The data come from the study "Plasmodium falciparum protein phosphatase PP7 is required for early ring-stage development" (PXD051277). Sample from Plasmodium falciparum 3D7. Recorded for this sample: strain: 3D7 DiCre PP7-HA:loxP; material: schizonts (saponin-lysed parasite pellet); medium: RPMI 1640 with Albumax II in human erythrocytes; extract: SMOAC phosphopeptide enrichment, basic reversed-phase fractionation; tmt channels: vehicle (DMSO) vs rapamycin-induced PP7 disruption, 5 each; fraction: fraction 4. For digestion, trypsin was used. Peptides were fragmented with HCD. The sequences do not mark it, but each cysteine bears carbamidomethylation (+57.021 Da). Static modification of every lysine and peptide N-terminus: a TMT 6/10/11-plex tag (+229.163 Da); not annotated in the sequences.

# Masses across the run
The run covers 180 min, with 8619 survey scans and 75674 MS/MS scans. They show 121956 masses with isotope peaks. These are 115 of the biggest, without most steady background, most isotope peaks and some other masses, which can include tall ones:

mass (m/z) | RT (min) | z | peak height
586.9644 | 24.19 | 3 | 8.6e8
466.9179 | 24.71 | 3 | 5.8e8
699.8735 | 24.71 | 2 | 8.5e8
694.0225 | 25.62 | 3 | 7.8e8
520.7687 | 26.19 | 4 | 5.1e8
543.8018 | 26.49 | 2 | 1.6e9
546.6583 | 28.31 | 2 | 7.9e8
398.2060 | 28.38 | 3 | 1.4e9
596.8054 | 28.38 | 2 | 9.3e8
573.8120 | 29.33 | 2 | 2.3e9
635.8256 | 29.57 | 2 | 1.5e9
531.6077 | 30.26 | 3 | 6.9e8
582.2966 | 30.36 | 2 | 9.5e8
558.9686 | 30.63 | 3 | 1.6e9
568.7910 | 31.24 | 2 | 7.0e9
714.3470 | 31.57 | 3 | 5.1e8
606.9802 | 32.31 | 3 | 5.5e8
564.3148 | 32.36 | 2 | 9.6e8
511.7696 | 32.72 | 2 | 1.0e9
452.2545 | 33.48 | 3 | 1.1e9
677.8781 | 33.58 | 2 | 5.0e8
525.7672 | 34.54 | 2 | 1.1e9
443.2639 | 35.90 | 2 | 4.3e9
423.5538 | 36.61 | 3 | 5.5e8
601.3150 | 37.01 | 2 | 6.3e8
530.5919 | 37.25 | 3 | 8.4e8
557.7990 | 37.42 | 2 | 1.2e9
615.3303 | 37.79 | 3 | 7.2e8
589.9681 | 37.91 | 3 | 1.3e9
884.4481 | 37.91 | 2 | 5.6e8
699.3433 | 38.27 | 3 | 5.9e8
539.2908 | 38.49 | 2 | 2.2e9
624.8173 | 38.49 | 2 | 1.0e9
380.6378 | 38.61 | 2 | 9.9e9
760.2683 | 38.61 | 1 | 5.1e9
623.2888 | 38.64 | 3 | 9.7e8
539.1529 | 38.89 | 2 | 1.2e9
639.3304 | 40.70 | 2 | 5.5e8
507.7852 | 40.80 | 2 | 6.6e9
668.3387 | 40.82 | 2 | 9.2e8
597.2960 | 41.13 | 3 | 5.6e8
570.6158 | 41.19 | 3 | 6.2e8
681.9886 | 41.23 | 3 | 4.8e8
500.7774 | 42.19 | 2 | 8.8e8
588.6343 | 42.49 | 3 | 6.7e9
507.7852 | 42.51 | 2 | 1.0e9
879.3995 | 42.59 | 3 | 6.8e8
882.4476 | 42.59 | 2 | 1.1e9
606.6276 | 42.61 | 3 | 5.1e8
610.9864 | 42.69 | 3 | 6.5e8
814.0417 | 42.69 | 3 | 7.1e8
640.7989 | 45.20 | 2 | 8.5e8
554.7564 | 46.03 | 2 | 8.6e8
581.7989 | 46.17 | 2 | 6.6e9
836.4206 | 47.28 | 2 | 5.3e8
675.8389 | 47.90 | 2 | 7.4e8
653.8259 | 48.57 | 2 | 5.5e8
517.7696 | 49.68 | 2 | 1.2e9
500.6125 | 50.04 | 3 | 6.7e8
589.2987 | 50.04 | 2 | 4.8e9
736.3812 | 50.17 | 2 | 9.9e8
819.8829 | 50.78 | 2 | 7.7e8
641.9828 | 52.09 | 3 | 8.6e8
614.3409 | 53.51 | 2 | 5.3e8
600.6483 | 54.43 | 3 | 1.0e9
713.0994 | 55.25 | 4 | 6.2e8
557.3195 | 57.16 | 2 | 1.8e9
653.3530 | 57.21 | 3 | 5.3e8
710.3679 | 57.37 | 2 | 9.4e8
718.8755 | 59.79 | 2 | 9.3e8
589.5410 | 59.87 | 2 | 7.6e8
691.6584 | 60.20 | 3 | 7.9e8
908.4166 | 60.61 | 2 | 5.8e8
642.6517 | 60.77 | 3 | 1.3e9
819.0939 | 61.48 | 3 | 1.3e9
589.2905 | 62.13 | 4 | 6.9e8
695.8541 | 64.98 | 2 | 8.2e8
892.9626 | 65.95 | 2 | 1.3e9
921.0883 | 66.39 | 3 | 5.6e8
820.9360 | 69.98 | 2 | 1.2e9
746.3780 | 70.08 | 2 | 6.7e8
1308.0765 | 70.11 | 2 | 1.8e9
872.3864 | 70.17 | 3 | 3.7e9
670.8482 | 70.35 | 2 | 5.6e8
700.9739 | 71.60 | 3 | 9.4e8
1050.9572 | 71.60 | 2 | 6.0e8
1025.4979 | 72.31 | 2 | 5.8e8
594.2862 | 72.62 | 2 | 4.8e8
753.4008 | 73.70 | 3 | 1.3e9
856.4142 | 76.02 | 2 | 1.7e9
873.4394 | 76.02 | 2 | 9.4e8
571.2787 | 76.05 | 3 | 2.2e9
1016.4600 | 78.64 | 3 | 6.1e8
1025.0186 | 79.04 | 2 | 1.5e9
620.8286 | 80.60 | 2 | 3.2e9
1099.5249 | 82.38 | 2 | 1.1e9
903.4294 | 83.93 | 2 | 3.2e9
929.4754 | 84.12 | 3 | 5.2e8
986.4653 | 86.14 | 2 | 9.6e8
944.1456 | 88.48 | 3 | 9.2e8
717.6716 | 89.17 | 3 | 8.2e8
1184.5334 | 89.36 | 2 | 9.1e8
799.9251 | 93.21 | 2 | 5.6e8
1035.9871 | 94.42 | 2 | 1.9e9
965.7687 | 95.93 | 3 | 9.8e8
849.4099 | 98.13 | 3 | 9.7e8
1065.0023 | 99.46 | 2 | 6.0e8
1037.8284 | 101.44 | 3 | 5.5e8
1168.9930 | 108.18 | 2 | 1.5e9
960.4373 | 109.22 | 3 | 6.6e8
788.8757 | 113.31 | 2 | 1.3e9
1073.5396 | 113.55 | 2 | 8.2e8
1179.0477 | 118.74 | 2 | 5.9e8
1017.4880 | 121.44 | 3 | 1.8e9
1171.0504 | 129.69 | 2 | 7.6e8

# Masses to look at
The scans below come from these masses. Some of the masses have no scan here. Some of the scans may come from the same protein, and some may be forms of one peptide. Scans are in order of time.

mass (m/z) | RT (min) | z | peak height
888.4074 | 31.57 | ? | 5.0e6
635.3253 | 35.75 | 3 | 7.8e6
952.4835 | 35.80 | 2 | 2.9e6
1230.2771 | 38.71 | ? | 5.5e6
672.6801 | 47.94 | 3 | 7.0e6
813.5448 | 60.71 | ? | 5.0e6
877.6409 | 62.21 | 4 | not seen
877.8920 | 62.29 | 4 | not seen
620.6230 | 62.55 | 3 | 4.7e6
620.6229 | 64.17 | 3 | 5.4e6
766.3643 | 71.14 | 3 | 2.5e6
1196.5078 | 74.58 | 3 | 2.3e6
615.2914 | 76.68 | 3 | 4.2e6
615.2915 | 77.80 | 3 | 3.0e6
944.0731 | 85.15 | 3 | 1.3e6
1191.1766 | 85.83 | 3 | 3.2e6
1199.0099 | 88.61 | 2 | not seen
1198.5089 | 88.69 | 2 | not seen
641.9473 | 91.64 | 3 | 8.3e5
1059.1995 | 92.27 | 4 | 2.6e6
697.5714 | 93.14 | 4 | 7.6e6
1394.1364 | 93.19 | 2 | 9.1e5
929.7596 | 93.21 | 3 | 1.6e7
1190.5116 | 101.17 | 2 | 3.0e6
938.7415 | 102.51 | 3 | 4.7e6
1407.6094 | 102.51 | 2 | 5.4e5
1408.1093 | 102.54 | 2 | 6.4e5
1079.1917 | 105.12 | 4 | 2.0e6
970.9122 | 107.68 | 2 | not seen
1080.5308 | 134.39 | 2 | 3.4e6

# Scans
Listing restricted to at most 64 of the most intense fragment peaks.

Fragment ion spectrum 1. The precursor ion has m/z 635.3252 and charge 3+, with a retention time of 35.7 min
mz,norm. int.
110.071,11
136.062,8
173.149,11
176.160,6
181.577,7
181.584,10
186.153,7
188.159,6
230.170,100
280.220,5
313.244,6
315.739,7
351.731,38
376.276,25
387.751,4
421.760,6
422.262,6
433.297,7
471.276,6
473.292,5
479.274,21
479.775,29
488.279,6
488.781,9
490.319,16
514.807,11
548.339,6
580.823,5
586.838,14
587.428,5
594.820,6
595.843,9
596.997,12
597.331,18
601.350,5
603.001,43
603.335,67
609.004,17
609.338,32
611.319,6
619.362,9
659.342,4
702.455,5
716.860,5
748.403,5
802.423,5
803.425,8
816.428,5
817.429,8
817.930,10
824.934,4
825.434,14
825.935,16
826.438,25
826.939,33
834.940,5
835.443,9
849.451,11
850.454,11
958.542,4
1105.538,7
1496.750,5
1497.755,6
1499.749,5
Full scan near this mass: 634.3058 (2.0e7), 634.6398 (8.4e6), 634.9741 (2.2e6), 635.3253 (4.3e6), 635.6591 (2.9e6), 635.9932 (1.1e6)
ID: KDAS[+79.9663]DTEENK
Conf.: almost certain, 99%
Protein: Uncharacterized protein (PF3D7_1359900, A0A5K1K916)
Assignments: 230.170 = whole tag | 351.731 = b(2)^2 | 376.276 = y(1) | 479.274 = b(5)-H3PO4^2 | 490.319 = y(2) | 850.454 = y(5)+i | 849.451 = y(5) | 619.362 = y(3) | 422.262 = b(4)-H3PO4^2+i | 421.760 = b(4)-H3PO4^2 | 748.403 = y(4) | 601.350 = y(3)-H2O | 473.292 = y(2)-NH3 | 702.455 = b(2) | 587.428 = b(1)

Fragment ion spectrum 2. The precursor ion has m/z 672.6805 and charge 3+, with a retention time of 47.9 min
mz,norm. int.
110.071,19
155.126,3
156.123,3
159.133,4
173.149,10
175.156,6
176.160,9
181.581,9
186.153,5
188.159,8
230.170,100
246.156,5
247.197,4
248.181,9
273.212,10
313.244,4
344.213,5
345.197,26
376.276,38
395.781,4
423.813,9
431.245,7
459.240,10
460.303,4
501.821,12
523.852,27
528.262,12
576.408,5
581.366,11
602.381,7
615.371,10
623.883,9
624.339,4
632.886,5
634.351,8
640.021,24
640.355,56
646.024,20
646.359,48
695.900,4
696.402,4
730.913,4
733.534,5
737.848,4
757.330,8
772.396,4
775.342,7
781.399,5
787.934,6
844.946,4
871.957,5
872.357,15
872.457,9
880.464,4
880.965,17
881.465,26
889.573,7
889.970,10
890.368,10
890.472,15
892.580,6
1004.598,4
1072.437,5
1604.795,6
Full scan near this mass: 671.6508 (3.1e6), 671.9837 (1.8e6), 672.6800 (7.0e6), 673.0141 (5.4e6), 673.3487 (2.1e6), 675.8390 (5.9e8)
ID: DNS[+79.9663]NDDAELKK
Conf.: almost certain, 99%
Protein: Uncharacterized protein (PF3D7_1359900, A0A5K1K916)
Assignments: 230.170 = whole tag | 376.276 = y(1) | 523.852 = y(5)^2 | 345.197 = b(1) | 640.021 = precursor-H3PO4^3 | 872.357 = b(6)-H3PO4 | 528.262 = b(3)-H3PO4 | 581.366 = y(6)^2 | 459.240 = b(2) | 423.813 = y(3)^2 | 757.330 = b(5)-H3PO4 | 431.245 = a(2) | 733.534 = y(2) | 1072.437 = b(8)-H3PO4 | 696.402 = y(8)^2+i | 695.900 = y(8)^2

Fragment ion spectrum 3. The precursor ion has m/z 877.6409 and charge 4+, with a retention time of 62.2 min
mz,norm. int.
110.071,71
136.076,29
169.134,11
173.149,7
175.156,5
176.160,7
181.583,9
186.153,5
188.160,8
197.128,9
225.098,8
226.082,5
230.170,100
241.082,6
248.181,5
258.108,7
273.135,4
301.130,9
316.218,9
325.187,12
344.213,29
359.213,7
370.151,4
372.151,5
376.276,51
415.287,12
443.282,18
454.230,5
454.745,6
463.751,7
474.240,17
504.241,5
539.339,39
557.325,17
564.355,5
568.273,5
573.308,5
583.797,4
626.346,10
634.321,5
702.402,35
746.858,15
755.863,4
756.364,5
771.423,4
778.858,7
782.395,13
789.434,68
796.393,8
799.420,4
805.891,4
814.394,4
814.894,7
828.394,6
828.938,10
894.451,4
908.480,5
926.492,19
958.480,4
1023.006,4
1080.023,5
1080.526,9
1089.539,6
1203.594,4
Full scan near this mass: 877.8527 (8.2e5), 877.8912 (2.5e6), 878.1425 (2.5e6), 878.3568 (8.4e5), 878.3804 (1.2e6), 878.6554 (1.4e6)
ID: NVNS[+79.9663]S[+79.9663]SNNREM[+15.9949]NVPVQENYHSYYK
Conf.: about even, 40%
Competing matches: NVNS[+79.9663]SS[+79.9663]NNREM[+15.9949]NVPVQENYHSYYK (less likely, 35%); NVNSS[+79.9663]S[+79.9663]NNREM[+15.9949]NVPVQENYHSYYK (less likely, 10%)
Localization is not certain.
Protein: Uncharacterized protein (PF3D7_1359900, A0A5K1K916)
Assignments, taking the likeliest candidate: 230.170 = whole tag | 110.071 = Imm-H | 789.434 = y(4) | 376.276 = y(1) | 539.339 = y(2) | 702.402 = y(3) | 136.076 = Imm-Y | 344.213 = b(1) | 926.492 = y(5) | 443.282 = b(2) | 557.325 = b(3) | 415.287 = a(2) | 325.187 = internal PVQ | 169.134 = internal VP-CO | 626.346 = b(4)-H3PO4 | 301.130 = internal YH | 197.128 = internal VP | 316.218 = a(1) | 225.098 = internal HS | 258.108 = internal QE | 463.751 = y(5)^2 | 454.745 = y(5)-H2O^2 | 454.230 = internal PVQE | 568.273 = internal PVQEN | 372.151 = internal QEN | 908.480 = y(5)-H2O | 771.423 = y(4)-H2O | 273.135 = internal YH-CO | 1203.594 = y(7)

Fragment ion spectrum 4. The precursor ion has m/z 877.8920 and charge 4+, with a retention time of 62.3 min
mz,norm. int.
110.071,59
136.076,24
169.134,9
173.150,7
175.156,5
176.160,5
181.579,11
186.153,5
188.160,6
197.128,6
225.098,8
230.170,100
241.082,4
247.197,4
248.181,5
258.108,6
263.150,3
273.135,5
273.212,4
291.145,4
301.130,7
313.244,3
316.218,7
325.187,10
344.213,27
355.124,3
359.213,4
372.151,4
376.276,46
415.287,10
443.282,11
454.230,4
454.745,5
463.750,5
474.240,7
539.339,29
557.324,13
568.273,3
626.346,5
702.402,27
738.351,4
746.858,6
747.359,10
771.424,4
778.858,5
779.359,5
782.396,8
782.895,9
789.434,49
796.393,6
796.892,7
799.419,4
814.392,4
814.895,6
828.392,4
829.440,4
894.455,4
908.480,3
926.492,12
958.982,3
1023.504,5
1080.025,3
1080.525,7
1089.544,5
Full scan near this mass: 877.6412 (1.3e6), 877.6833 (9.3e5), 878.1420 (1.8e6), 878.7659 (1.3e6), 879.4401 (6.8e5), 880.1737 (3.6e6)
ID: NVNS[+79.9663]S[+79.9663]SNNREM[+15.9949]NVPVQENYHSYYK isolated at M+1
Conf.: less likely, 35%
Competing matches: NVNS[+79.9663]SS[+79.9663]NNREM[+15.9949]NVPVQENYHSYYK isolated at M+1 (less likely, 35%); NVNSS[+79.9663]S[+79.9663]NNREM[+15.9949]NVPVQENYHSYYK isolated at M+1 (less likely, 10%)
Localization is not certain.
Protein: Uncharacterized protein (PF3D7_1359900, A0A5K1K916)
Assignments, taking the likeliest candidate: 230.170 = whole tag | 110.071 = Imm-H | 789.434 = y(4) | 376.276 = y(1) | 539.339 = y(2) | 344.213 = b(1) | 702.402 = y(3) | 136.076 = Imm-Y | 557.324 = b(3) | 926.492 = y(5) | 443.282 = b(2) | 415.287 = a(2) | 325.187 = internal PVQ | 169.134 = internal VP-CO | 225.098 = internal HS | 316.218 = a(1) | 301.130 = internal YH | 197.128 = internal VP | 258.108 = internal QE | 626.346 = b(4)-H3PO4 | 454.745 = y(5)-H2O^2 | 273.135 = internal YH-CO | 463.750 = y(5)^2 | 454.230 = internal PVQE | 372.151 = internal QEN | 771.424 = y(4)-H2O | 568.273 = internal PVQEN | 908.480 = y(5)-H2O

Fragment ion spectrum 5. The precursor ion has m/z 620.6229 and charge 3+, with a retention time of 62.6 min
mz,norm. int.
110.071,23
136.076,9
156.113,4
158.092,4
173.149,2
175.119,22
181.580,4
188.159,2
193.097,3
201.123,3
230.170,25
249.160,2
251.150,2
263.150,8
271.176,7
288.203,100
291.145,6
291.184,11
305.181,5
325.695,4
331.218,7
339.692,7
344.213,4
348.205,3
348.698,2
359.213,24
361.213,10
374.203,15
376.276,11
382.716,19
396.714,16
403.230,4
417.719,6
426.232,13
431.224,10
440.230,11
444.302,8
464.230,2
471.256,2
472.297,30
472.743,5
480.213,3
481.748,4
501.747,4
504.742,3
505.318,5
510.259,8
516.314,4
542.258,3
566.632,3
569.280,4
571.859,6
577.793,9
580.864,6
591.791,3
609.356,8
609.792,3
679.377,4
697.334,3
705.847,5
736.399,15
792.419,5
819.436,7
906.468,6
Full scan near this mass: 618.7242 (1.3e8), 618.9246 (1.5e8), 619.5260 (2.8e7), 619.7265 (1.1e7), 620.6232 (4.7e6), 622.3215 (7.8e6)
ID: ELHS[+79.9663]NSM[+15.9949]GYIDIR
Conf.: highly likely, 95%
Protein: Uncharacterized protein (PF3D7_1359900, A0A5K1K916)
Assignments: 288.203 = y(2) | 472.297 = b(2) | 230.170 = whole tag | 359.213 = b(1) | 110.071 = Imm-H | 175.119 = y(1) | 396.714 = b(5)-H3PO4^2 | 736.399 = y(6) | 440.230 = b(6)-H3PO4^2 | 136.076 = Imm-Y | 444.302 = a(2) | 609.356 = b(3) | 819.436 = y(7)-CH4SO | 271.176 = y(2)-NH3 | 331.218 = a(1) | 339.692 = b(4)-H3PO4^2 | 906.468 = y(8)-CH4SO | 305.181 = b(3)^2 | 792.419 = b(5)-H3PO4 | 516.314 = y(4) | 679.377 = y(5) | 403.230 = y(3) | 158.092 = y(1)-NH3 | 542.258 = b(8)-H3PO4^2 | 480.213 = b(6)-H2O^2 | 251.150 = internal LH

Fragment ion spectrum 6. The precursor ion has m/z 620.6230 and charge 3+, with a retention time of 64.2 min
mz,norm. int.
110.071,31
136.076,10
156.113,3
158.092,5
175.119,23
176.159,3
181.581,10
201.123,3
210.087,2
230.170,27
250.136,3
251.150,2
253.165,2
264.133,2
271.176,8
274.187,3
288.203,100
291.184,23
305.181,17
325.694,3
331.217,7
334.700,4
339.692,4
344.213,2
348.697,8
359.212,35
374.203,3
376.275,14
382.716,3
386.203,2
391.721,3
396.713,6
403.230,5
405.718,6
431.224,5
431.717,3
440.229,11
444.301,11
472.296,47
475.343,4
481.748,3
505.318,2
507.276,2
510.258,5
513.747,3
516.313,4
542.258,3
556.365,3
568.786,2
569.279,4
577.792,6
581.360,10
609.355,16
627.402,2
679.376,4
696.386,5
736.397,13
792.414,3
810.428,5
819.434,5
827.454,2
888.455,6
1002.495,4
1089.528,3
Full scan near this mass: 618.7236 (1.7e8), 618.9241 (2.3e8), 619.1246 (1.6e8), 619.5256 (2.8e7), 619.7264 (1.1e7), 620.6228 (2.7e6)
Same precursor as scan 5, but 2 min later. A modification may sit on another residue here, which would move the fragments between the two sites. Shared peaks include scan 5's b(3), b(3)^2, y(1), y(2), y(3), y(4), y(5) and y(6).
ID: ELHSNS[+79.9663]M[+15.9949]GYIDIR
Conf.: almost certain, 99%
Protein: Uncharacterized protein (PF3D7_1359900, A0A5K1K916)
Assignments: 288.203 = y(2) | 472.296 = b(2) | 359.212 = b(1) | 110.071 = Imm-H | 230.170 = whole tag | 175.119 = y(1) | 305.181 = b(3)^2 | 609.355 = b(3) | 736.397 = y(6) | 440.229 = b(6)-H3PO4^2 | 444.301 = a(2) | 136.076 = Imm-Y | 581.360 = a(3) | 271.176 = y(2)-NH3 | 348.697 = b(4)^2 | 331.217 = a(1) | 396.713 = b(5)-H2O^2 | 405.718 = b(5)^2 | 403.230 = y(3) | 819.434 = y(7)-CH4SO | 810.428 = b(5) | 158.092 = y(1)-NH3 | 696.386 = b(4) | 679.376 = y(5) | 339.692 = b(4)-H2O^2 | 516.313 = y(4) | 513.747 = b(7)-H3PO4^2 | 542.258 = b(8)-H3PO4^2 | 792.414 = b(5)-H2O | 251.150 = internal LH | 386.203 = y(3)-NH3

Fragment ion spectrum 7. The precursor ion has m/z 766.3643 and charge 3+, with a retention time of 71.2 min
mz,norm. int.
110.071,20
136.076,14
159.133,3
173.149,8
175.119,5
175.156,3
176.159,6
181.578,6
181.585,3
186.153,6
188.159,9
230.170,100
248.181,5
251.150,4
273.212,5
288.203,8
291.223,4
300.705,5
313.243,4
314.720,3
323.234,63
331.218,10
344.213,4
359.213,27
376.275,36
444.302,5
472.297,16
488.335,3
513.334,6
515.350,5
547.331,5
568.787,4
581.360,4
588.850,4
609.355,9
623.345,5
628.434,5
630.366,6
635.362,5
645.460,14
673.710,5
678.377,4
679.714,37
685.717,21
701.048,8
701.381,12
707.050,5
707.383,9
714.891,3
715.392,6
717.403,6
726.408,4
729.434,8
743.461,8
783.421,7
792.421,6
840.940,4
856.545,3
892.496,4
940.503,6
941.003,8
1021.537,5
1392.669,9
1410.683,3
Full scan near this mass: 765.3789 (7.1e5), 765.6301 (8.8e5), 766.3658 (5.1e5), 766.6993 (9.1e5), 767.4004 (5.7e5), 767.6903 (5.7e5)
Relative to scan 6, this peptide measures about 437.22 Da heavier. The peaks in common include that scan's b(1), b(2) and b(3).
ID: ELHS[+79.9663]NS[+79.9663]M[+15.9949]GYIDIRK
Conf.: more likely than not, 70%
Competing matches: ELHS[+79.9663]NSM[+15.9949]GY[+79.9663]IDIRK (less likely, 25%); ELHSNS[+79.9663]M[+15.9949]GY[+79.9663]IDIRK (less likely, 5%)
Localization is not certain.
Protein: Uncharacterized protein (PF3D7_1359900, A0A5K1K916)
Assignments, taking the likeliest candidate: 230.170 = whole tag | 323.234 = y(3)^2 | 376.275 = y(1) | 359.213 = b(1) | 110.071 = Imm-H | 472.297 = b(2) | 136.076 = Imm-Y | 645.460 = y(3) | 331.218 = a(1) | 609.355 = b(3) | 743.461 = y(4)-NH3 | 792.421 = b(5)-H3PO4 | 444.302 = a(2) | 628.434 = y(3)-NH3 | 515.350 = y(2)-NH3 | 547.331 = y(7)^2 | 678.377 = b(4)-H3PO4 | 581.360 = a(3) | 314.720 = y(3)-NH3^2 | 856.545 = y(5)-NH3

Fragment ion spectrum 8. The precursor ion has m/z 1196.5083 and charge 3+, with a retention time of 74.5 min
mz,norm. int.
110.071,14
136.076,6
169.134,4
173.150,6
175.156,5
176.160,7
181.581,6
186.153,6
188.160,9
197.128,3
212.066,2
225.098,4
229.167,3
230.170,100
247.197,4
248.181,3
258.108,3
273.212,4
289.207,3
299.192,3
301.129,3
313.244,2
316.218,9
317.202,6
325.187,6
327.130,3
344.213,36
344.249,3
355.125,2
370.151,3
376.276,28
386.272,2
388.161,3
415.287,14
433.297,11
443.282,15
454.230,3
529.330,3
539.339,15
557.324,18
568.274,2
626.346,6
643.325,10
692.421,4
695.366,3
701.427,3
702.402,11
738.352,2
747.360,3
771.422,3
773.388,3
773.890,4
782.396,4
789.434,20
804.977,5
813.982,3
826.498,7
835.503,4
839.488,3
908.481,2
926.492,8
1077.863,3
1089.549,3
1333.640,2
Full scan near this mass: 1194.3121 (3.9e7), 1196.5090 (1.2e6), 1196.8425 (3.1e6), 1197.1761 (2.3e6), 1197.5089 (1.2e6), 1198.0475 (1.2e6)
ID: NVNS[+79.9663]S[+79.9663]S[+79.9663]NNREM[+15.9949]NVPVQENYHSYYK
Conf.: more likely than not, 70%
Protein: Uncharacterized protein (PF3D7_1359900, A0A5K1K916), if the peptide is right
Assignments: 230.170 = whole tag | 344.213 = b(1) | 376.276 = y(1) | 789.434 = y(4) | 557.324 = b(3) | 443.282 = b(2) | 539.339 = y(2) | 415.287 = a(2) | 110.071 = Imm-H | 702.402 = y(3) | 316.218 = a(1) | 926.492 = y(5) | 626.346 = b(4)-H3PO4 | 325.187 = internal PVQ | 136.076 = Imm-Y | 169.134 = internal VP-CO | 225.098 = internal HS | 197.128 = internal VP | 301.129 = internal YH | 529.330 = a(3) | 258.108 = internal QE | 388.161 = internal YHS | 1089.549 = y(6) | 370.151 = internal YHS-H2O | 771.422 = y(4)-H2O | 454.230 = internal PVQE | 568.274 = internal PVQEN | 908.481 = y(5)-H2O

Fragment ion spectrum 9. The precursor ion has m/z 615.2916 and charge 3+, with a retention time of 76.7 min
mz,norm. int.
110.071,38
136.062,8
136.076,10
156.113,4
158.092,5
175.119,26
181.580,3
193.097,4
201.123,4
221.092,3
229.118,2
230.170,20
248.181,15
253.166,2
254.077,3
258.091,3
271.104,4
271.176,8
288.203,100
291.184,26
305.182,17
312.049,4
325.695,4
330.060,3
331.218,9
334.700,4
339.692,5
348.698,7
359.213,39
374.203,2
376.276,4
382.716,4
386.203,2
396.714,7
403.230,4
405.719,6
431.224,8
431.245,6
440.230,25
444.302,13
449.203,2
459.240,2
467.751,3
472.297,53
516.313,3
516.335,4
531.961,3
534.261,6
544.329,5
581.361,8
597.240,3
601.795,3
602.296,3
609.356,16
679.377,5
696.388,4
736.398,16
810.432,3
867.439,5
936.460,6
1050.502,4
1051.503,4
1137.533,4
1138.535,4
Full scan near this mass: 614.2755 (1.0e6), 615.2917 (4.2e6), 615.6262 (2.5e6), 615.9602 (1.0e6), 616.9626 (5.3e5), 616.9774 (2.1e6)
Relative to scan 5, the neutral mass is about 15.99 Da lighter. Shared peaks include scan 5's b(3), b(3)^2, y(1), y(2), y(3), y(4), y(5) and y(6).
ID: ELHSNS[+79.9663]MGYIDIR
Conf.: almost certain, 99%
Protein: Uncharacterized protein (PF3D7_1359900, A0A5K1K916)
Assignments: 288.203 = y(2) | 472.297 = b(2) | 359.213 = b(1) | 110.071 = Imm-H | 175.119 = y(1) | 440.230 = b(6)-H3PO4^2 | 230.170 = whole tag | 305.182 = b(3)^2 | 609.356 = b(3) | 736.398 = y(6) | 444.302 = a(2) | 136.076 = Imm-Y | 331.218 = a(1) | 581.361 = a(3) | 271.176 = y(2)-NH3 | 396.714 = b(5)-H2O^2 | 348.698 = b(4)^2 | 534.261 = b(8)-H3PO4^2 | 936.460 = y(8)-H3PO4 | 405.719 = b(5)^2 | 867.439 = y(7) | 679.377 = y(5) | 339.692 = b(4)-H2O^2 | 158.092 = y(1)-NH3 | 403.230 = y(3) | 1051.503 = y(9)-H3PO4+i | 201.123 = internal ID-CO | 1138.535 = y(10)-H3PO4+i | 193.097 = internal GY-CO | 1050.502 = y(9)-H3PO4 | 1137.533 = y(10)-H3PO4 | 696.388 = b(4) | 810.432 = b(5) | 516.313 = y(4) | 221.092 = internal GY | 449.203 = internal GYID | 229.118 = internal ID | 386.203 = y(3)-NH3

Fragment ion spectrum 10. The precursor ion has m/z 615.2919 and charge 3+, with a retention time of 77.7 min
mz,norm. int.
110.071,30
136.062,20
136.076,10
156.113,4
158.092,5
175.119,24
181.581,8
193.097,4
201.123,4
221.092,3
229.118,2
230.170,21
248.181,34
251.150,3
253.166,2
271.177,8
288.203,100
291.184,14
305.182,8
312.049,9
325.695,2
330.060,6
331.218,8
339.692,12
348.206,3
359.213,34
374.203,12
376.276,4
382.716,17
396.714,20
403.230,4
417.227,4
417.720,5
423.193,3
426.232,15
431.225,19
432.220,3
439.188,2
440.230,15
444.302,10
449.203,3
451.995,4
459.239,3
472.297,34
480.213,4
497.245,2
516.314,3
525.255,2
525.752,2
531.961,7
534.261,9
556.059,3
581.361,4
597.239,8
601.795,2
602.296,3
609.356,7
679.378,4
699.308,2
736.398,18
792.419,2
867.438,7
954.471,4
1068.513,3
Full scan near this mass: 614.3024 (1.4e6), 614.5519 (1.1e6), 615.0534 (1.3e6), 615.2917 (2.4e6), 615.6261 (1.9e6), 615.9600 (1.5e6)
Same precursor as scan 9. A modification may sit on another residue here, which would move the fragments between the two sites. Shared peaks include scan 9's b(3)^2, y(1), y(2), y(3), y(4), y(5), y(6) and y(7).
ID: ELHS[+79.9663]NSMGYIDIR
Conf.: almost certain, 99%
Protein: Uncharacterized protein (PF3D7_1359900, A0A5K1K916)
Assignments: 288.203 = y(2) | 472.297 = b(2) | 359.213 = b(1) | 110.071 = Imm-H | 175.119 = y(1) | 230.170 = whole tag | 396.714 = b(5)-H3PO4^2 | 736.398 = y(6) | 440.230 = b(6)-H3PO4^2 | 339.692 = b(4)-H3PO4^2 | 136.076 = Imm-Y | 444.302 = a(2) | 534.261 = b(8)-H3PO4^2 | 305.182 = b(3)^2 | 271.177 = y(2)-NH3 | 331.218 = a(1) | 609.356 = b(3) | 867.438 = y(7) | 158.092 = y(1)-NH3 | 193.097 = internal GY-CO | 201.123 = internal ID-CO | 581.361 = a(3) | 679.378 = y(5) | 480.213 = b(6)-H2O^2 | 954.471 = y(8) | 403.230 = y(3) | 516.314 = y(4) | 251.150 = internal LH | 449.203 = internal GYID | 1068.513 = y(9) | 221.092 = internal GY | 525.752 = y(9)-H2O^2 | 229.118 = internal ID | 792.419 = b(5)-H3PO4

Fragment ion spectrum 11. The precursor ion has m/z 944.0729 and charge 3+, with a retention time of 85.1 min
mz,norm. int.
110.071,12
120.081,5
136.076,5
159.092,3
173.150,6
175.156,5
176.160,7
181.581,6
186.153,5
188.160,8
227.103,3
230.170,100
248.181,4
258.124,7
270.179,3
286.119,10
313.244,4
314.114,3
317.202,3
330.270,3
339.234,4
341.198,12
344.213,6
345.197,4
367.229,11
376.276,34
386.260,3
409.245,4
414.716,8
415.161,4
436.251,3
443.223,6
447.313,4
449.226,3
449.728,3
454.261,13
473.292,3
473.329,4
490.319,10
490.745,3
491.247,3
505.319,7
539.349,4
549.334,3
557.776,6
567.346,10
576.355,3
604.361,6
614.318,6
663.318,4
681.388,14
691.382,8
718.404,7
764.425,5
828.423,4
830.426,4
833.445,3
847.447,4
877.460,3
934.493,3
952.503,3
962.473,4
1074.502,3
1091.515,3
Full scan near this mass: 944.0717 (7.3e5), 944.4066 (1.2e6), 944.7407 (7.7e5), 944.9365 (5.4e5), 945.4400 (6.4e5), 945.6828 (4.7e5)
ID: HSINM[+15.9949]S[+79.9663]TLS[+79.9663]SFEEDENNNK
Conf.: less likely, 35%
Competing matches: HSINM[+15.9949]S[+79.9663]TLSS[+79.9663]FEEDENNNK (less likely, 30%); HSINM[+15.9949]S[+79.9663]T[+79.9663]LSSFEEDENNNK (less likely, 20%)
Localization is not certain.
Protein: Uncharacterized protein (PF3D7_1359900, A0A5K1K916)
Assignments, taking the likeliest candidate: 230.170 = whole tag | 376.276 = y(1) | 681.388 = b(4) | 454.261 = b(2) | 341.198 = b(4)^2 | 110.071 = Imm-H | 367.229 = b(1) | 490.319 = y(2) | 567.346 = b(3) | 414.716 = b(5)^2 | 718.404 = y(4) | 604.361 = y(3) | 764.425 = b(5)-CH4SO | 120.081 = Imm-F | 847.447 = y(5) | 828.423 = b(5) | 339.234 = a(1) | 962.473 = y(6) | 539.349 = a(3) | 830.426 = y(5)-NH3 | 1091.515 = y(7) | 549.334 = b(3)-H2O | 436.251 = b(2)-H2O | 473.292 = y(2)-NH3 | 449.226 = b(6)-H3PO4^2

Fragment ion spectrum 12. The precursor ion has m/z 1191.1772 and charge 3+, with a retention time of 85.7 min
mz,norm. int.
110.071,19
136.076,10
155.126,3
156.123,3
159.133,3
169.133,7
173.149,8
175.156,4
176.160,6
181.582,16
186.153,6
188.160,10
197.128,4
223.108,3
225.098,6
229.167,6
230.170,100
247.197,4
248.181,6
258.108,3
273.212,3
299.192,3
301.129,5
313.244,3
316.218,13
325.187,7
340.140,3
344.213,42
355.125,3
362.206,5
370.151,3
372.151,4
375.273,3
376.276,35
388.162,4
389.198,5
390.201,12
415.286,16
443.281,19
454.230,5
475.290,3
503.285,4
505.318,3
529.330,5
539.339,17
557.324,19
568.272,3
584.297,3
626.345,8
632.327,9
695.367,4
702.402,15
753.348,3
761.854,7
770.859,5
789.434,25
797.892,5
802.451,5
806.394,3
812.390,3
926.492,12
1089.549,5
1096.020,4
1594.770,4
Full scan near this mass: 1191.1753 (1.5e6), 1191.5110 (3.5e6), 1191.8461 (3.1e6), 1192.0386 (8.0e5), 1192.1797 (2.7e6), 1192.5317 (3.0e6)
ID: NVNS[+79.9663]S[+79.9663]S[+79.9663]NNREMNVPVQENYHSYYK
Conf.: more likely than not, 70%
Protein: Uncharacterized protein (PF3D7_1359900, A0A5K1K916), if the peptide is right
Assignments: 230.170 = whole tag | 344.213 = b(1) | 376.276 = y(1) | 789.434 = y(4) | 110.071 = Imm-H | 443.281 = b(2) | 557.324 = b(3) | 539.339 = y(2) | 415.286 = a(2) | 702.402 = y(3) | 316.218 = a(1) | 926.492 = y(5) | 136.076 = Imm-Y | 626.345 = b(4)-H3PO4 | 325.187 = internal PVQ | 169.133 = internal VP-CO | 225.098 = internal HS | 301.129 = internal YH | 1089.549 = y(6) | 454.230 = internal PVQE | 529.330 = a(3) | 197.128 = internal VP | 372.151 = internal QEN | 388.162 = internal YHS | 568.272 = internal PVQEN | 258.108 = internal QE | 370.151 = internal YHS-H2O

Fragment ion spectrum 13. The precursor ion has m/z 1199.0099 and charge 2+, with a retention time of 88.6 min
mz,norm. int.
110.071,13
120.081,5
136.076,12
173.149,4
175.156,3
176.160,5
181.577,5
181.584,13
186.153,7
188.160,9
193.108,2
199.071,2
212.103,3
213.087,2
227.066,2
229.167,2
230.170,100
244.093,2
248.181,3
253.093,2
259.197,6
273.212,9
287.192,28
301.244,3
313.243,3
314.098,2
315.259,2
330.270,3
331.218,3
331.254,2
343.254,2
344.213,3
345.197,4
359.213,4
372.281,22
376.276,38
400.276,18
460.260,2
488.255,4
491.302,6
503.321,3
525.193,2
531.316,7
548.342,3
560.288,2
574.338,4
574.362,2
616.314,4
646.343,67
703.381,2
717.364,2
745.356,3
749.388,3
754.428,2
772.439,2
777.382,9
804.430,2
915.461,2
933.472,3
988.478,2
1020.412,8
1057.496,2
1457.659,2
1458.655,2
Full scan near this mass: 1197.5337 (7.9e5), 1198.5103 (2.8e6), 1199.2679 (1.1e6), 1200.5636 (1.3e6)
ID: GIMDMPNS[+79.9663]EDETEM[+15.9949]DK isolated at M+1
Conf.: about even, 50%
Competing matches: GIMDMPNSEDET[+79.9663]EM[+15.9949]DK isolated at M+1 (about even, 40%)
Localization is not certain.
Protein: Uncharacterized protein (PF3D7_1359900, A0A5K1K916)
Assignments, taking the likeliest candidate: 230.170 = whole tag | 646.343 = b(4) | 376.276 = y(1) | 287.192 = b(1) | 372.281 = a(2) | 400.276 = b(2) | 777.382 = b(5) | 531.316 = b(3) | 491.302 = y(2) | 259.197 = a(1) | 574.338 = y(3)-CH4SO | 749.388 = a(5) | 503.321 = a(3) | 933.472 = y(6)-CH4SO | 212.103 = internal PN | 703.381 = y(4)-CH4SO | 804.430 = y(5)-CH4SO | 1057.496 = b(8)-H3PO4 | 988.478 = b(7)

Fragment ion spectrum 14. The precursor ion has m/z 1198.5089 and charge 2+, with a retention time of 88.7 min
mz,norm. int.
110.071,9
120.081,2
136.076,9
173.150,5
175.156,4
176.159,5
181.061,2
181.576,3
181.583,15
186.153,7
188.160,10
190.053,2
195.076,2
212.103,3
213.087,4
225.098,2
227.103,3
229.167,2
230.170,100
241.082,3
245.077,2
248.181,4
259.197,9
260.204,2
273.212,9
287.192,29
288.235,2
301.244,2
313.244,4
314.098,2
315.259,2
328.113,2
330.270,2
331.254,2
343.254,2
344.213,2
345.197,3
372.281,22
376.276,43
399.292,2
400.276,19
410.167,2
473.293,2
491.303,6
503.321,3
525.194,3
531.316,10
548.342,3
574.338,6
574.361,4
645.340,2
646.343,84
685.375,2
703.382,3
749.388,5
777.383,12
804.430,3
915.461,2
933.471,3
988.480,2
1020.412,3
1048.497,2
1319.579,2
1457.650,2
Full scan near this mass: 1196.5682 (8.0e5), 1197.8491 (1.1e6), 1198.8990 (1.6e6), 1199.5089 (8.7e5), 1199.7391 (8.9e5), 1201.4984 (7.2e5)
ID: GIMDMPNSEDET[+79.9663]EM[+15.9949]DK
Conf.: highly likely, 95%
Protein: Uncharacterized protein (PF3D7_1359900, A0A5K1K916)
Assignments: 230.170 = whole tag | 646.343 = b(4) | 376.276 = y(1) | 287.192 = b(1) | 372.281 = a(2) | 400.276 = b(2) | 777.383 = b(5) | 531.316 = b(3) | 259.197 = a(1) | 491.303 = y(2) | 574.338 = y(3)-CH4SO | 749.388 = a(5) | 503.321 = a(3) | 703.382 = y(4)-CH4SO | 212.103 = internal PN | 245.077 = internal ED | 988.480 = b(7) | 473.293 = y(2)-H2O | 1319.579 = b(10)

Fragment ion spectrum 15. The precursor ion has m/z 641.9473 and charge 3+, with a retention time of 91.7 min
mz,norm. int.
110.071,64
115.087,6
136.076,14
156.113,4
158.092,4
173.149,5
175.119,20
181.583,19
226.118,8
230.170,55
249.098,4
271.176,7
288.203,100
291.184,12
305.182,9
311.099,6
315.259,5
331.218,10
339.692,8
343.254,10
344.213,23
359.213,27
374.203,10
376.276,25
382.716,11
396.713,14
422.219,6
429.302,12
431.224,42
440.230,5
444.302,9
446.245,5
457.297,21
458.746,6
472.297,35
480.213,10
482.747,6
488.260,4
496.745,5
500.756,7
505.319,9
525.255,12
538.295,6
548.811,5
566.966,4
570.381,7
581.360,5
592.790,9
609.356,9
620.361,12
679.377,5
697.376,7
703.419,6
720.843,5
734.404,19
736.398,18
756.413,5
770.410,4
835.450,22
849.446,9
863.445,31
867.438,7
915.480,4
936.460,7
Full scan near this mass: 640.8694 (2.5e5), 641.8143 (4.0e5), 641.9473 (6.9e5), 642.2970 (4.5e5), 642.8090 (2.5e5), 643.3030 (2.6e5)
Compared with scan 10, this peptide measures about 79.97 Da heavier. Shared peaks include scan 10's b(2), b(3), b(3)^2, y(1), y(2), y(5), y(6) and y(7).
ID: ELHS[+79.9663]NS[+79.9663]MGYIDIR
Conf.: almost certain, 99%
Protein: Uncharacterized protein (PF3D7_1359900, A0A5K1K916)
Assignments: 288.203 = y(2) | 110.071 = Imm-H | 230.170 = whole tag | 472.297 = b(2) | 359.213 = b(1) | 175.119 = y(1) | 736.398 = y(6) | 396.713 = b(5)-H3PO4^2 | 136.076 = Imm-Y | 331.218 = a(1) | 480.213 = b(6)-H3PO4^2 | 609.356 = b(3) | 305.182 = b(3)^2 | 444.302 = a(2) | 339.692 = b(4)-H3PO4^2 | 271.176 = y(2)-NH3 | 867.438 = y(7) | 936.460 = y(8)-H3PO4 | 581.360 = a(3) | 679.377 = y(5) | 158.092 = y(1)-NH3

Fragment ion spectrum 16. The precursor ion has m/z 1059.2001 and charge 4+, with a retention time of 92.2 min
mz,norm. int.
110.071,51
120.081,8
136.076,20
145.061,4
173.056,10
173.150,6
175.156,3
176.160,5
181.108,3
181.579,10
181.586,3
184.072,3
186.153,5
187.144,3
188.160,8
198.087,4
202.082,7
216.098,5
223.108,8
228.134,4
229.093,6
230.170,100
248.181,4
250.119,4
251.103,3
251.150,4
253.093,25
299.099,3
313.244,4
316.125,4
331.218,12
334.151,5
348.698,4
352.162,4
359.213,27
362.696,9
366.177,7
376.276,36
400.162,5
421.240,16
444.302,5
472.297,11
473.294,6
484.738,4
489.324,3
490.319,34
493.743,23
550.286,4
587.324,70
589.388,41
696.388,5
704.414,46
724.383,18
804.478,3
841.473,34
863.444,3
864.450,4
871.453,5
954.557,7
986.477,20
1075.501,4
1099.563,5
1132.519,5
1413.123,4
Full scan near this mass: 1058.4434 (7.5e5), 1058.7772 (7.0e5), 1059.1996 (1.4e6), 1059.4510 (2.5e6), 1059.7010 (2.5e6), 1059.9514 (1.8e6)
ID: EIDHFDLS[+79.9663]TDS[+79.9663]RNQNS[+79.9663]NNMNSNNYIHDVNK
Conf.: less likely, 10%
Competing matches: EIDHFDLS[+79.9663]T[+79.9663]DS[+79.9663]RNQNSNNMNSNNYIHDVNK (less likely, 10%); EIDHFDLST[+79.9663]DS[+79.9663]RNQNS[+79.9663]NNMNSNNYIHDVNK (less likely, 5%); EIDHFDLS[+79.9663]TDS[+79.9663]RNQNSNNMNS[+79.9663]NNYIHDVNK (less likely, 5%)
Localization is not certain.
Protein: Uncharacterized protein (PF3D7_1359900, A0A5K1K916), if the peptide is right
Assignments, taking the likeliest candidate: 230.170 = whole tag | 587.324 = b(3) | 110.071 = Imm-H | 704.414 = y(4) | 589.388 = y(3) | 376.276 = y(1) | 490.319 = y(2) | 841.473 = y(5) | 359.213 = b(1) | 253.093 = internal DH | 493.743 = b(6)^2 | 986.477 = b(6) | 136.076 = Imm-Y | 724.383 = b(4) | 421.240 = y(5)^2 | 331.218 = a(1) | 472.297 = b(2) | 362.696 = b(4)^2 | 120.081 = Imm-F | 954.557 = y(6) | 366.177 = internal IDH | 202.082 = internal NS | 473.294 = y(2)-NH3 | 229.093 = internal NN | 444.302 = a(2) | 696.388 = a(4) | 1099.563 = b(7) | 871.453 = b(5) | 400.162 = internal DHF | 550.286 = b(7)^2 | 251.150 = internal IH | 352.162 = internal HDV | 316.125 = internal NSN | 484.738 = b(6)-H2O^2 | 184.072 = internal NS-H2O

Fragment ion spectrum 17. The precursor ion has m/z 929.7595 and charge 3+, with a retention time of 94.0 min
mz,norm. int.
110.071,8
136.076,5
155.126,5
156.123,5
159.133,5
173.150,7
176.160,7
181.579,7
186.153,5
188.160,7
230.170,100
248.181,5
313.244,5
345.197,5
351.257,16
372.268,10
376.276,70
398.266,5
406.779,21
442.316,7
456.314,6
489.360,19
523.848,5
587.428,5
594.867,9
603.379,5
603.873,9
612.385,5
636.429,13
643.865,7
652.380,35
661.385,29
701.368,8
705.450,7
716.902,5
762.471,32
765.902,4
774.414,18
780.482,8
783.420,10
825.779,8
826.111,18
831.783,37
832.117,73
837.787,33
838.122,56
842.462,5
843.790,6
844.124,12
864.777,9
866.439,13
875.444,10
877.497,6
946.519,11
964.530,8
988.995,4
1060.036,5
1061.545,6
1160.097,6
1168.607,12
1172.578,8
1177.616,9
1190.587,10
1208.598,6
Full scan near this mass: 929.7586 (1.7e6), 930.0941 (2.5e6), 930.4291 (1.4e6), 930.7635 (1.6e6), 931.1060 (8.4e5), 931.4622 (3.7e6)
ID: KRS[+79.9663]VYNDEDS[+79.9663]DGS[+79.9663]FIK
Conf.: almost certain, 99%
Protein: Uncharacterized protein (PF3D7_1359900, A0A5K1K916)
Assignments: 230.170 = whole tag | 376.276 = y(1) | 652.380 = b(7)-H3PO4^2 | 762.471 = y(5)-H3PO4 | 406.779 = b(3)-H3PO4^2 | 489.360 = y(2) | 774.414 = b(9)-H3PO4^2 | 636.429 = y(3) | 372.268 = b(2)^2 | 594.867 = b(6)-H3PO4^2 | 701.368 = b(7)^2 | 705.450 = y(4)-H3PO4 | 456.314 = b(4)-H3PO4^2 | 877.497 = y(6)-H3PO4 | 136.076 = Imm-Y | 716.902 = b(8)-H3PO4^2 | 587.428 = b(1)

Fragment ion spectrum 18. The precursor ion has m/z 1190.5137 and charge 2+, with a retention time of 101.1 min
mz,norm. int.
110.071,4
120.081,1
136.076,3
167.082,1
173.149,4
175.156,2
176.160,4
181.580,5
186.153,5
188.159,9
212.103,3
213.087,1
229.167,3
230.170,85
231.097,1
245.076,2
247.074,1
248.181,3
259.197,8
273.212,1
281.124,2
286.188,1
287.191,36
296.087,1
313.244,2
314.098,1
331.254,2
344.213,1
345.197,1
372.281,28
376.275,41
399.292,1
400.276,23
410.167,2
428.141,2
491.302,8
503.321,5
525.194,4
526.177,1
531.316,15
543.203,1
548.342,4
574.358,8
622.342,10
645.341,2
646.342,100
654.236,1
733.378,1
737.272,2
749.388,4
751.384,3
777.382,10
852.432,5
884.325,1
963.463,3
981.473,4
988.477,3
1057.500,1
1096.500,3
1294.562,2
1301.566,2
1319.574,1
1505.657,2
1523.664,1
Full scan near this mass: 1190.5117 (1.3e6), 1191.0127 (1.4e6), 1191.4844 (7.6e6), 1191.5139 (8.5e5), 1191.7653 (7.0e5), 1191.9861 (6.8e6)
Relative to scan 14, the neutral mass is about 15.99 Da lighter. Recurring here: that scan's b(1), b(2), b(3), b(4), b(5), b(7), y(1) and y(2).
ID: GIMDMPNS[+79.9663]EDETEMDK
Conf.: almost certain, 99%
Protein: Uncharacterized protein (PF3D7_1359900, A0A5K1K916)
Assignments: 646.342 = b(4) | 230.170 = whole tag | 376.275 = y(1) | 287.191 = b(1) | 372.281 = a(2) | 400.276 = b(2) | 531.316 = b(3) | 622.342 = y(3) | 777.382 = b(5) | 259.197 = a(1) | 491.302 = y(2) | 503.321 = a(3) | 852.432 = y(5) | 749.388 = a(5) | 981.473 = y(6) | 212.103 = internal PN | 751.384 = y(4) | 963.463 = y(6)-H2O | 1096.500 = y(7) | 988.477 = b(7) | 1294.562 = y(9)-H3PO4 | 1505.657 = y(11)-H3PO4 | 1301.566 = b(10)-H3PO4 | 245.076 = internal ED | 247.074 = internal MD | 213.087 = internal ET-H2O | 1057.500 = b(8)-H3PO4 | 733.378 = y(4)-H2O | 231.097 = internal ET

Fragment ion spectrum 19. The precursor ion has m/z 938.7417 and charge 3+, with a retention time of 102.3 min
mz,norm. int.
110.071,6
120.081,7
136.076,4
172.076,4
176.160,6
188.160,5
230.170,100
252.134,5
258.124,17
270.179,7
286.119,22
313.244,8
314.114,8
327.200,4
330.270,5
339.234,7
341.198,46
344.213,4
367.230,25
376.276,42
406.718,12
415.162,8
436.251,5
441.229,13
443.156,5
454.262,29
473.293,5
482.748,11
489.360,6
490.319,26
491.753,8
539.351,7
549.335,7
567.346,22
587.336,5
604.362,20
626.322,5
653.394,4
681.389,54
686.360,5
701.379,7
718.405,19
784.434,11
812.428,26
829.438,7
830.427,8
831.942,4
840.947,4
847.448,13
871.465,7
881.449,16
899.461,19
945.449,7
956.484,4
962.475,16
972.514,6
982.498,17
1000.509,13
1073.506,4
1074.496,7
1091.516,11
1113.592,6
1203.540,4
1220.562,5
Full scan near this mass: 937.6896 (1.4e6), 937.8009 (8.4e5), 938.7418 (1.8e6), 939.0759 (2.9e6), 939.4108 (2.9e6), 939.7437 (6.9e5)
ID: HSINMSTLS[+79.9663]S[+79.9663]FEEDENNNK
Conf.: highly likely, 90%
Protein: Uncharacterized protein (PF3D7_1359900, A0A5K1K916)
Assignments: 230.170 = whole tag | 681.389 = b(4) | 341.198 = b(4)^2 | 376.276 = y(1) | 454.262 = b(2) | 812.428 = b(5) | 490.319 = y(2) | 367.230 = b(1) | 567.346 = b(3) | 604.362 = y(3) | 718.405 = y(4) | 899.461 = b(6) | 982.498 = b(7)-H2O | 962.475 = y(6) | 881.449 = b(6)-H2O | 847.448 = y(5) | 1000.509 = b(7) | 441.229 = b(6)-H2O^2 | 406.718 = b(5)^2 | 784.434 = a(5) | 1091.516 = y(7) | 491.753 = b(7)-H2O^2 | 830.427 = y(5)-NH3 | 701.379 = y(4)-NH3 | 829.438 = y(5)-H2O | 339.234 = a(1) | 871.465 = a(6) | 549.335 = b(3)-H2O | 120.081 = Imm-F | 1074.496 = y(7)-NH3 | 539.351 = a(3) | 945.449 = y(6)-NH3 | 110.071 = Imm-H | 972.514 = a(7) | 1113.592 = b(8) | 587.336 = y(3)-NH3 | 473.293 = y(2)-NH3 | 436.251 = b(2)-H2O | 1220.562 = y(8) | 1203.540 = y(8)-NH3 | 653.394 = a(4) | 1073.506 = y(7)-H2O

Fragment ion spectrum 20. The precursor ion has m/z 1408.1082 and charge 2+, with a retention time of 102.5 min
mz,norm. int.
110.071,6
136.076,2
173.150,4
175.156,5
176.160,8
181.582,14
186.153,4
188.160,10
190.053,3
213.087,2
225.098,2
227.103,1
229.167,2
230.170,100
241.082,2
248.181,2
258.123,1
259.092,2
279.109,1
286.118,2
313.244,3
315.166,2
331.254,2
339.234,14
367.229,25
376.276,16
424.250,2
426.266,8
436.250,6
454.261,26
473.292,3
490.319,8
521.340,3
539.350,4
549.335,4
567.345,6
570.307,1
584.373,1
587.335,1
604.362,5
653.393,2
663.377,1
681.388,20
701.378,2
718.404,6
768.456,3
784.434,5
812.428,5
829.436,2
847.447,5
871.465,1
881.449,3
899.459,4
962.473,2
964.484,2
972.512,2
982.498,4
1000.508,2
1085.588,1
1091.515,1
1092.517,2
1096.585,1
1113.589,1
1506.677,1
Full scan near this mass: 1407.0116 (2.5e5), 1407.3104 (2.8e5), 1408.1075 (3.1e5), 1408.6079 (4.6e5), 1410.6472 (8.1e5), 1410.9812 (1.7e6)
ID: HSINMSTLS[+79.9663]S[+79.9663]FEEDENNNK isolated at M+1
Conf.: almost certain, 98%
Protein: Uncharacterized protein (PF3D7_1359900, A0A5K1K916)
Assignments: 230.170 = whole tag | 454.261 = b(2) | 367.229 = b(1) | 681.388 = b(4) | 376.276 = y(1) | 339.234 = a(1) | 426.266 = a(2) | 490.319 = y(2) | 110.071 = Imm-H | 718.404 = y(4) | 567.345 = b(3) | 436.250 = b(2)-H2O | 812.428 = b(5) | 847.447 = y(5) | 784.434 = a(5) | 604.362 = y(3) | 549.335 = b(3)-H2O | 982.498 = b(7)-H2O | 539.350 = a(3) | 899.459 = b(6) | 881.449 = b(6)-H2O | 473.292 = y(2)-NH3 | 962.473 = y(6) | 653.393 = a(4) | 701.378 = y(4)-NH3 | 1000.508 = b(7) | 259.092 = internal EE | 829.436 = y(5)-H2O | 241.082 = internal EE-H2O | 972.512 = a(7) | 1092.517 = y(7)+i | 315.166 = internal SIN | 663.377 = b(4)-H2O | 871.465 = a(6) | 1091.515 = y(7) | 1113.589 = b(8) | 587.335 = y(3)-NH3

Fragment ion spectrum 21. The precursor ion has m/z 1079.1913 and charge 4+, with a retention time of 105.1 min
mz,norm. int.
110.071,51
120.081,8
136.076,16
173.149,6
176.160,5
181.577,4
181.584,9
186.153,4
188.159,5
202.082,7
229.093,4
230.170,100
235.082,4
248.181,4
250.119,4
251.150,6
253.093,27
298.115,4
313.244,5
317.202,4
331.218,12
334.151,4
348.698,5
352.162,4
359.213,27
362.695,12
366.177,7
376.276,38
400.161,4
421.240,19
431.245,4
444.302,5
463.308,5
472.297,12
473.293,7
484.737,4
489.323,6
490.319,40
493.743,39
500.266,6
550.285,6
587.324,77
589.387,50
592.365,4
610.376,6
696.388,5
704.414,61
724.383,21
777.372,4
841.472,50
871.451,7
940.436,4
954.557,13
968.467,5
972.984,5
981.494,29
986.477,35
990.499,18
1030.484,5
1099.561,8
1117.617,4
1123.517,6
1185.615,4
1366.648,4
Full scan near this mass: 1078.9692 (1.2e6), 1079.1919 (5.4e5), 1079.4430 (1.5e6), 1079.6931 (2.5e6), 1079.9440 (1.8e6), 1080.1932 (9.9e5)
ID: EIDHFDLS[+79.9663]TDS[+79.9663]RNQNS[+79.9663]NNMNS[+79.9663]NNYIHDVNK
Conf.: less likely, 20%
Competing matches: EIDHFDLS[+79.9663]T[+79.9663]DS[+79.9663]RNQNS[+79.9663]NNMNSNNYIHDVNK (less likely, 15%); EIDHFDLS[+79.9663]T[+79.9663]DS[+79.9663]RNQNSNNMNS[+79.9663]NNYIHDVNK (less likely, 15%); EIDHFDLS[+79.9663]T[+79.9663]DSRNQNS[+79.9663]NNMNS[+79.9663]NNYIHDVNK (less likely, 15%)
Localization is not certain.
Protein: Uncharacterized protein (PF3D7_1359900, A0A5K1K916), if the peptide is right
Assignments, taking the likeliest candidate: 230.170 = whole tag | 587.324 = b(3) | 704.414 = y(4) | 110.071 = Imm-H | 589.387 = y(3) | 841.472 = y(5) | 490.319 = y(2) | 493.743 = b(6)^2 | 376.276 = y(1) | 986.477 = b(6) | 253.093 = internal DH | 359.213 = b(1) | 724.383 = b(4) | 421.240 = y(5)^2 | 136.076 = Imm-Y | 954.557 = y(6) | 331.218 = a(1) | 362.695 = b(4)^2 | 472.297 = b(2) | 1099.561 = b(7) | 120.081 = Imm-F | 366.177 = internal IDH | 871.451 = b(5) | 473.293 = y(2)-NH3 | 251.150 = internal IH | 550.285 = b(7)^2 | 696.388 = a(4) | 444.302 = a(2) | 968.467 = b(6)-H2O | 229.093 = internal NN | 484.737 = b(6)-H2O^2 | 400.161 = internal DHF | 1117.617 = y(7) | 352.162 = internal HDV

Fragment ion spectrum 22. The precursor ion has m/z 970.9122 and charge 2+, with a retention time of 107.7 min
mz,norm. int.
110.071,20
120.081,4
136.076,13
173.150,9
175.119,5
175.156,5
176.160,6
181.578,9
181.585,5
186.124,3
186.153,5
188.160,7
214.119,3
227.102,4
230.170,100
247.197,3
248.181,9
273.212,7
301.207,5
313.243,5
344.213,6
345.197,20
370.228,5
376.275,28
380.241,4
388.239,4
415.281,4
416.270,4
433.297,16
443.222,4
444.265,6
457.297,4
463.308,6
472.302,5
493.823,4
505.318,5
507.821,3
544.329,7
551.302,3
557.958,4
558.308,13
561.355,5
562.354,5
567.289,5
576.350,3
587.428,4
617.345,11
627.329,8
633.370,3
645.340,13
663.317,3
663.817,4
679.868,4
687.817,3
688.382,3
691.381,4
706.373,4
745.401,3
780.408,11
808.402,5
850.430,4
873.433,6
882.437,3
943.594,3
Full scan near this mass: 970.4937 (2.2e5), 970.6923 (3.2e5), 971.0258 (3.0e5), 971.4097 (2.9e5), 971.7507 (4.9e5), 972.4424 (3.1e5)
ID: ASYWYES[+79.9663]S[+79.9663]DSK
Conf.: less likely, 10%
Competing matches: ASYWY[+79.9663]ES[+79.9663]SDSK (less likely, 10%); ASYWY[+79.9663]ESS[+79.9663]DSK (less likely, 10%)
Localization is not certain.
Protein: Uncharacterized protein (PF3D7_1359900, A0A5K1K916), if the peptide is right
Assignments, taking the likeliest candidate: 230.170 = whole tag | 376.275 = y(1) | 136.076 = Imm-Y | 273.212 = a(1) | 463.308 = y(2) | 301.207 = b(1) | 370.228 = b(2)-H2O | 388.239 = b(2) | 882.437 = b(5)-H2O | 551.302 = b(3)

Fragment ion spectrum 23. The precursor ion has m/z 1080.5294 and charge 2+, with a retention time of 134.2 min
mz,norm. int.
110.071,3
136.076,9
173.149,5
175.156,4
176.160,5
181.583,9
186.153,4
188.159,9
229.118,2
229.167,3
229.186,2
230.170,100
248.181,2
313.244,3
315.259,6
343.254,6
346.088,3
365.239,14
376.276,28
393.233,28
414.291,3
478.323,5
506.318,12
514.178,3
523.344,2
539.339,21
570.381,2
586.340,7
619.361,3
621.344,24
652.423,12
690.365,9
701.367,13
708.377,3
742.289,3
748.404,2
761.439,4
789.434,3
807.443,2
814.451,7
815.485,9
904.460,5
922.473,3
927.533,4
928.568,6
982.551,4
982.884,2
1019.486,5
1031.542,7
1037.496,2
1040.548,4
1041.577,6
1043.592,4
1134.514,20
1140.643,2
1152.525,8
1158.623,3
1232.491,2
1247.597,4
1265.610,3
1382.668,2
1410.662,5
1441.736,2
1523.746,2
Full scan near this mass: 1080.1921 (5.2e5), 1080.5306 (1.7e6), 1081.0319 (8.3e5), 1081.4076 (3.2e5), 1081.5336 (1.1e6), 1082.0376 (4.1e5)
ID: YLDS[+79.9663]VDDDIYLYK
Conf.: almost certain, 99%
Protein: Uncharacterized protein (PF3D7_1359900, A0A5K1K916)
Assignments: 230.170 = whole tag | 376.276 = y(1) | 393.233 = b(1) | 621.344 = b(3) | 539.339 = y(2) | 1134.514 = b(8)-H3PO4 | 365.239 = a(1) | 506.318 = b(2) | 652.423 = y(3) | 690.365 = b(4)-H3PO4 | 815.485 = y(4) | 136.076 = Imm-Y | 1031.542 = precursor-H3PO4^2 | 928.568 = y(5) | 904.460 = b(6)-H3PO4 | 1019.486 = b(7)-H3PO4 | 1410.662 = b(10)-H3PO4 | 478.323 = a(2) | 1247.597 = b(9)-H3PO4 | 1043.592 = y(6) | 346.088 = internal DDD | 789.434 = b(5)-H3PO4 | 1158.623 = y(7) | 1232.491 = b(8) | 1441.736 = y(10)-H3PO4 | 229.118 = internal LD | 1523.746 = b(11)-H3PO4

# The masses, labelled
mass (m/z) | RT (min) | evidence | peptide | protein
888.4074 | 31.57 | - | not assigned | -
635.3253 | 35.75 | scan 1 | KDAS[+79.9663]DTEENK | Uncharacterized protein (A0A5K1K916)
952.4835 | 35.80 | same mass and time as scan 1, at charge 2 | KDAS[+79.9663]DTEENK | Uncharacterized protein (A0A5K1K916)
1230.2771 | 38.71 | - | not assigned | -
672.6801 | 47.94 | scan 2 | DNS[+79.9663]NDDAELKK | Uncharacterized protein (A0A5K1K916)
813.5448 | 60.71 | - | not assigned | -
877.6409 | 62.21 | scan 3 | NVNS[+79.9663]S[+79.9663]SNNREM[+15.9949]NVPVQENYHSYYK (site uncertain) | Uncharacterized protein (A0A5K1K916)
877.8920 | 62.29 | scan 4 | NVNS[+79.9663]S[+79.9663]SNNREM[+15.9949]NVPVQENYHSYYK isolated at M+1 (site uncertain) | Uncharacterized protein (A0A5K1K916)
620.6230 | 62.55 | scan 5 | ELHS[+79.9663]NSM[+15.9949]GYIDIR | Uncharacterized protein (A0A5K1K916)
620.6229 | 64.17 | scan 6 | ELHSNS[+79.9663]M[+15.9949]GYIDIR | Uncharacterized protein (A0A5K1K916)
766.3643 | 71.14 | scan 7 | ELHS[+79.9663]NS[+79.9663]M[+15.9949]GYIDIRK (site uncertain) | Uncharacterized protein (A0A5K1K916)
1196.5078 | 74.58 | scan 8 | NVNS[+79.9663]S[+79.9663]S[+79.9663]NNREM[+15.9949]NVPVQENYHSYYK (uncertain) | Uncharacterized protein (A0A5K1K916), if the peptide is right
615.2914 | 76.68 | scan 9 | ELHSNS[+79.9663]MGYIDIR | Uncharacterized protein (A0A5K1K916)
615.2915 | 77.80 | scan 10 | ELHS[+79.9663]NSMGYIDIR | Uncharacterized protein (A0A5K1K916)
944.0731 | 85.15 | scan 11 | HSINM[+15.9949]S[+79.9663]TLS[+79.9663]SFEEDENNNK (site uncertain) | Uncharacterized protein (A0A5K1K916)
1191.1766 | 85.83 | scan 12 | NVNS[+79.9663]S[+79.9663]S[+79.9663]NNREMNVPVQENYHSYYK (uncertain) | Uncharacterized protein (A0A5K1K916), if the peptide is right
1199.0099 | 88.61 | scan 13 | GIMDMPNS[+79.9663]EDETEM[+15.9949]DK isolated at M+1 (site uncertain) | Uncharacterized protein (A0A5K1K916)
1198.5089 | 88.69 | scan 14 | GIMDMPNSEDET[+79.9663]EM[+15.9949]DK | Uncharacterized protein (A0A5K1K916)
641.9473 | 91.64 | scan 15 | ELHS[+79.9663]NS[+79.9663]MGYIDIR | Uncharacterized protein (A0A5K1K916)
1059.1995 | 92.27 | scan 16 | EIDHFDLS[+79.9663]TDS[+79.9663]RNQNS[+79.9663]NNMNSNNYIHDVNK (only a guess) | Uncharacterized protein (A0A5K1K916), if the peptide is right
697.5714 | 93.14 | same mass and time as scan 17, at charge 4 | KRS[+79.9663]VYNDEDS[+79.9663]DGS[+79.9663]FIK | Uncharacterized protein (A0A5K1K916)
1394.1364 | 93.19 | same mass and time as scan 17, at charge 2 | KRS[+79.9663]VYNDEDS[+79.9663]DGS[+79.9663]FIK | Uncharacterized protein (A0A5K1K916)
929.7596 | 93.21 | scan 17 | KRS[+79.9663]VYNDEDS[+79.9663]DGS[+79.9663]FIK | Uncharacterized protein (A0A5K1K916)
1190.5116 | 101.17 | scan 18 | GIMDMPNS[+79.9663]EDETEMDK | Uncharacterized protein (A0A5K1K916)
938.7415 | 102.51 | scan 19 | HSINMSTLS[+79.9663]S[+79.9663]FEEDENNNK | Uncharacterized protein (A0A5K1K916)
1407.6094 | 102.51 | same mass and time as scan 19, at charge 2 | HSINMSTLS[+79.9663]S[+79.9663]FEEDENNNK | Uncharacterized protein (A0A5K1K916)
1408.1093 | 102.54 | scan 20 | HSINMSTLS[+79.9663]S[+79.9663]FEEDENNNK isolated at M+1 | Uncharacterized protein (A0A5K1K916)
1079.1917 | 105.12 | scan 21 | EIDHFDLS[+79.9663]TDS[+79.9663]RNQNS[+79.9663]NNMNS[+79.9663]NNYIHDVNK (only a guess) | Uncharacterized protein (A0A5K1K916), if the peptide is right
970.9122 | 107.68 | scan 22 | ASYWYES[+79.9663]S[+79.9663]DSK (only a guess) | Uncharacterized protein (A0A5K1K916), if the peptide is right
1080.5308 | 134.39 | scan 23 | YLDS[+79.9663]VDDDIYLYK | Uncharacterized protein (A0A5K1K916)

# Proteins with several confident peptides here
- Scans 1, 2, 3, 4, 5, 6, 7, 9, 10, 11, 13, 14, 15, 17, 18, 19, 20 and 23: 9 peptides of Uncharacterized protein (PF3D7_1359900, A0A5K1K916). These scans cover residues 61-71, 97-115, 300-315, 357-370, 859-882, 889-901, 1148-1157 and 1221-1236 of its 2126 residues. Scans 8, 12, 16, 21 and 22 may belong here too.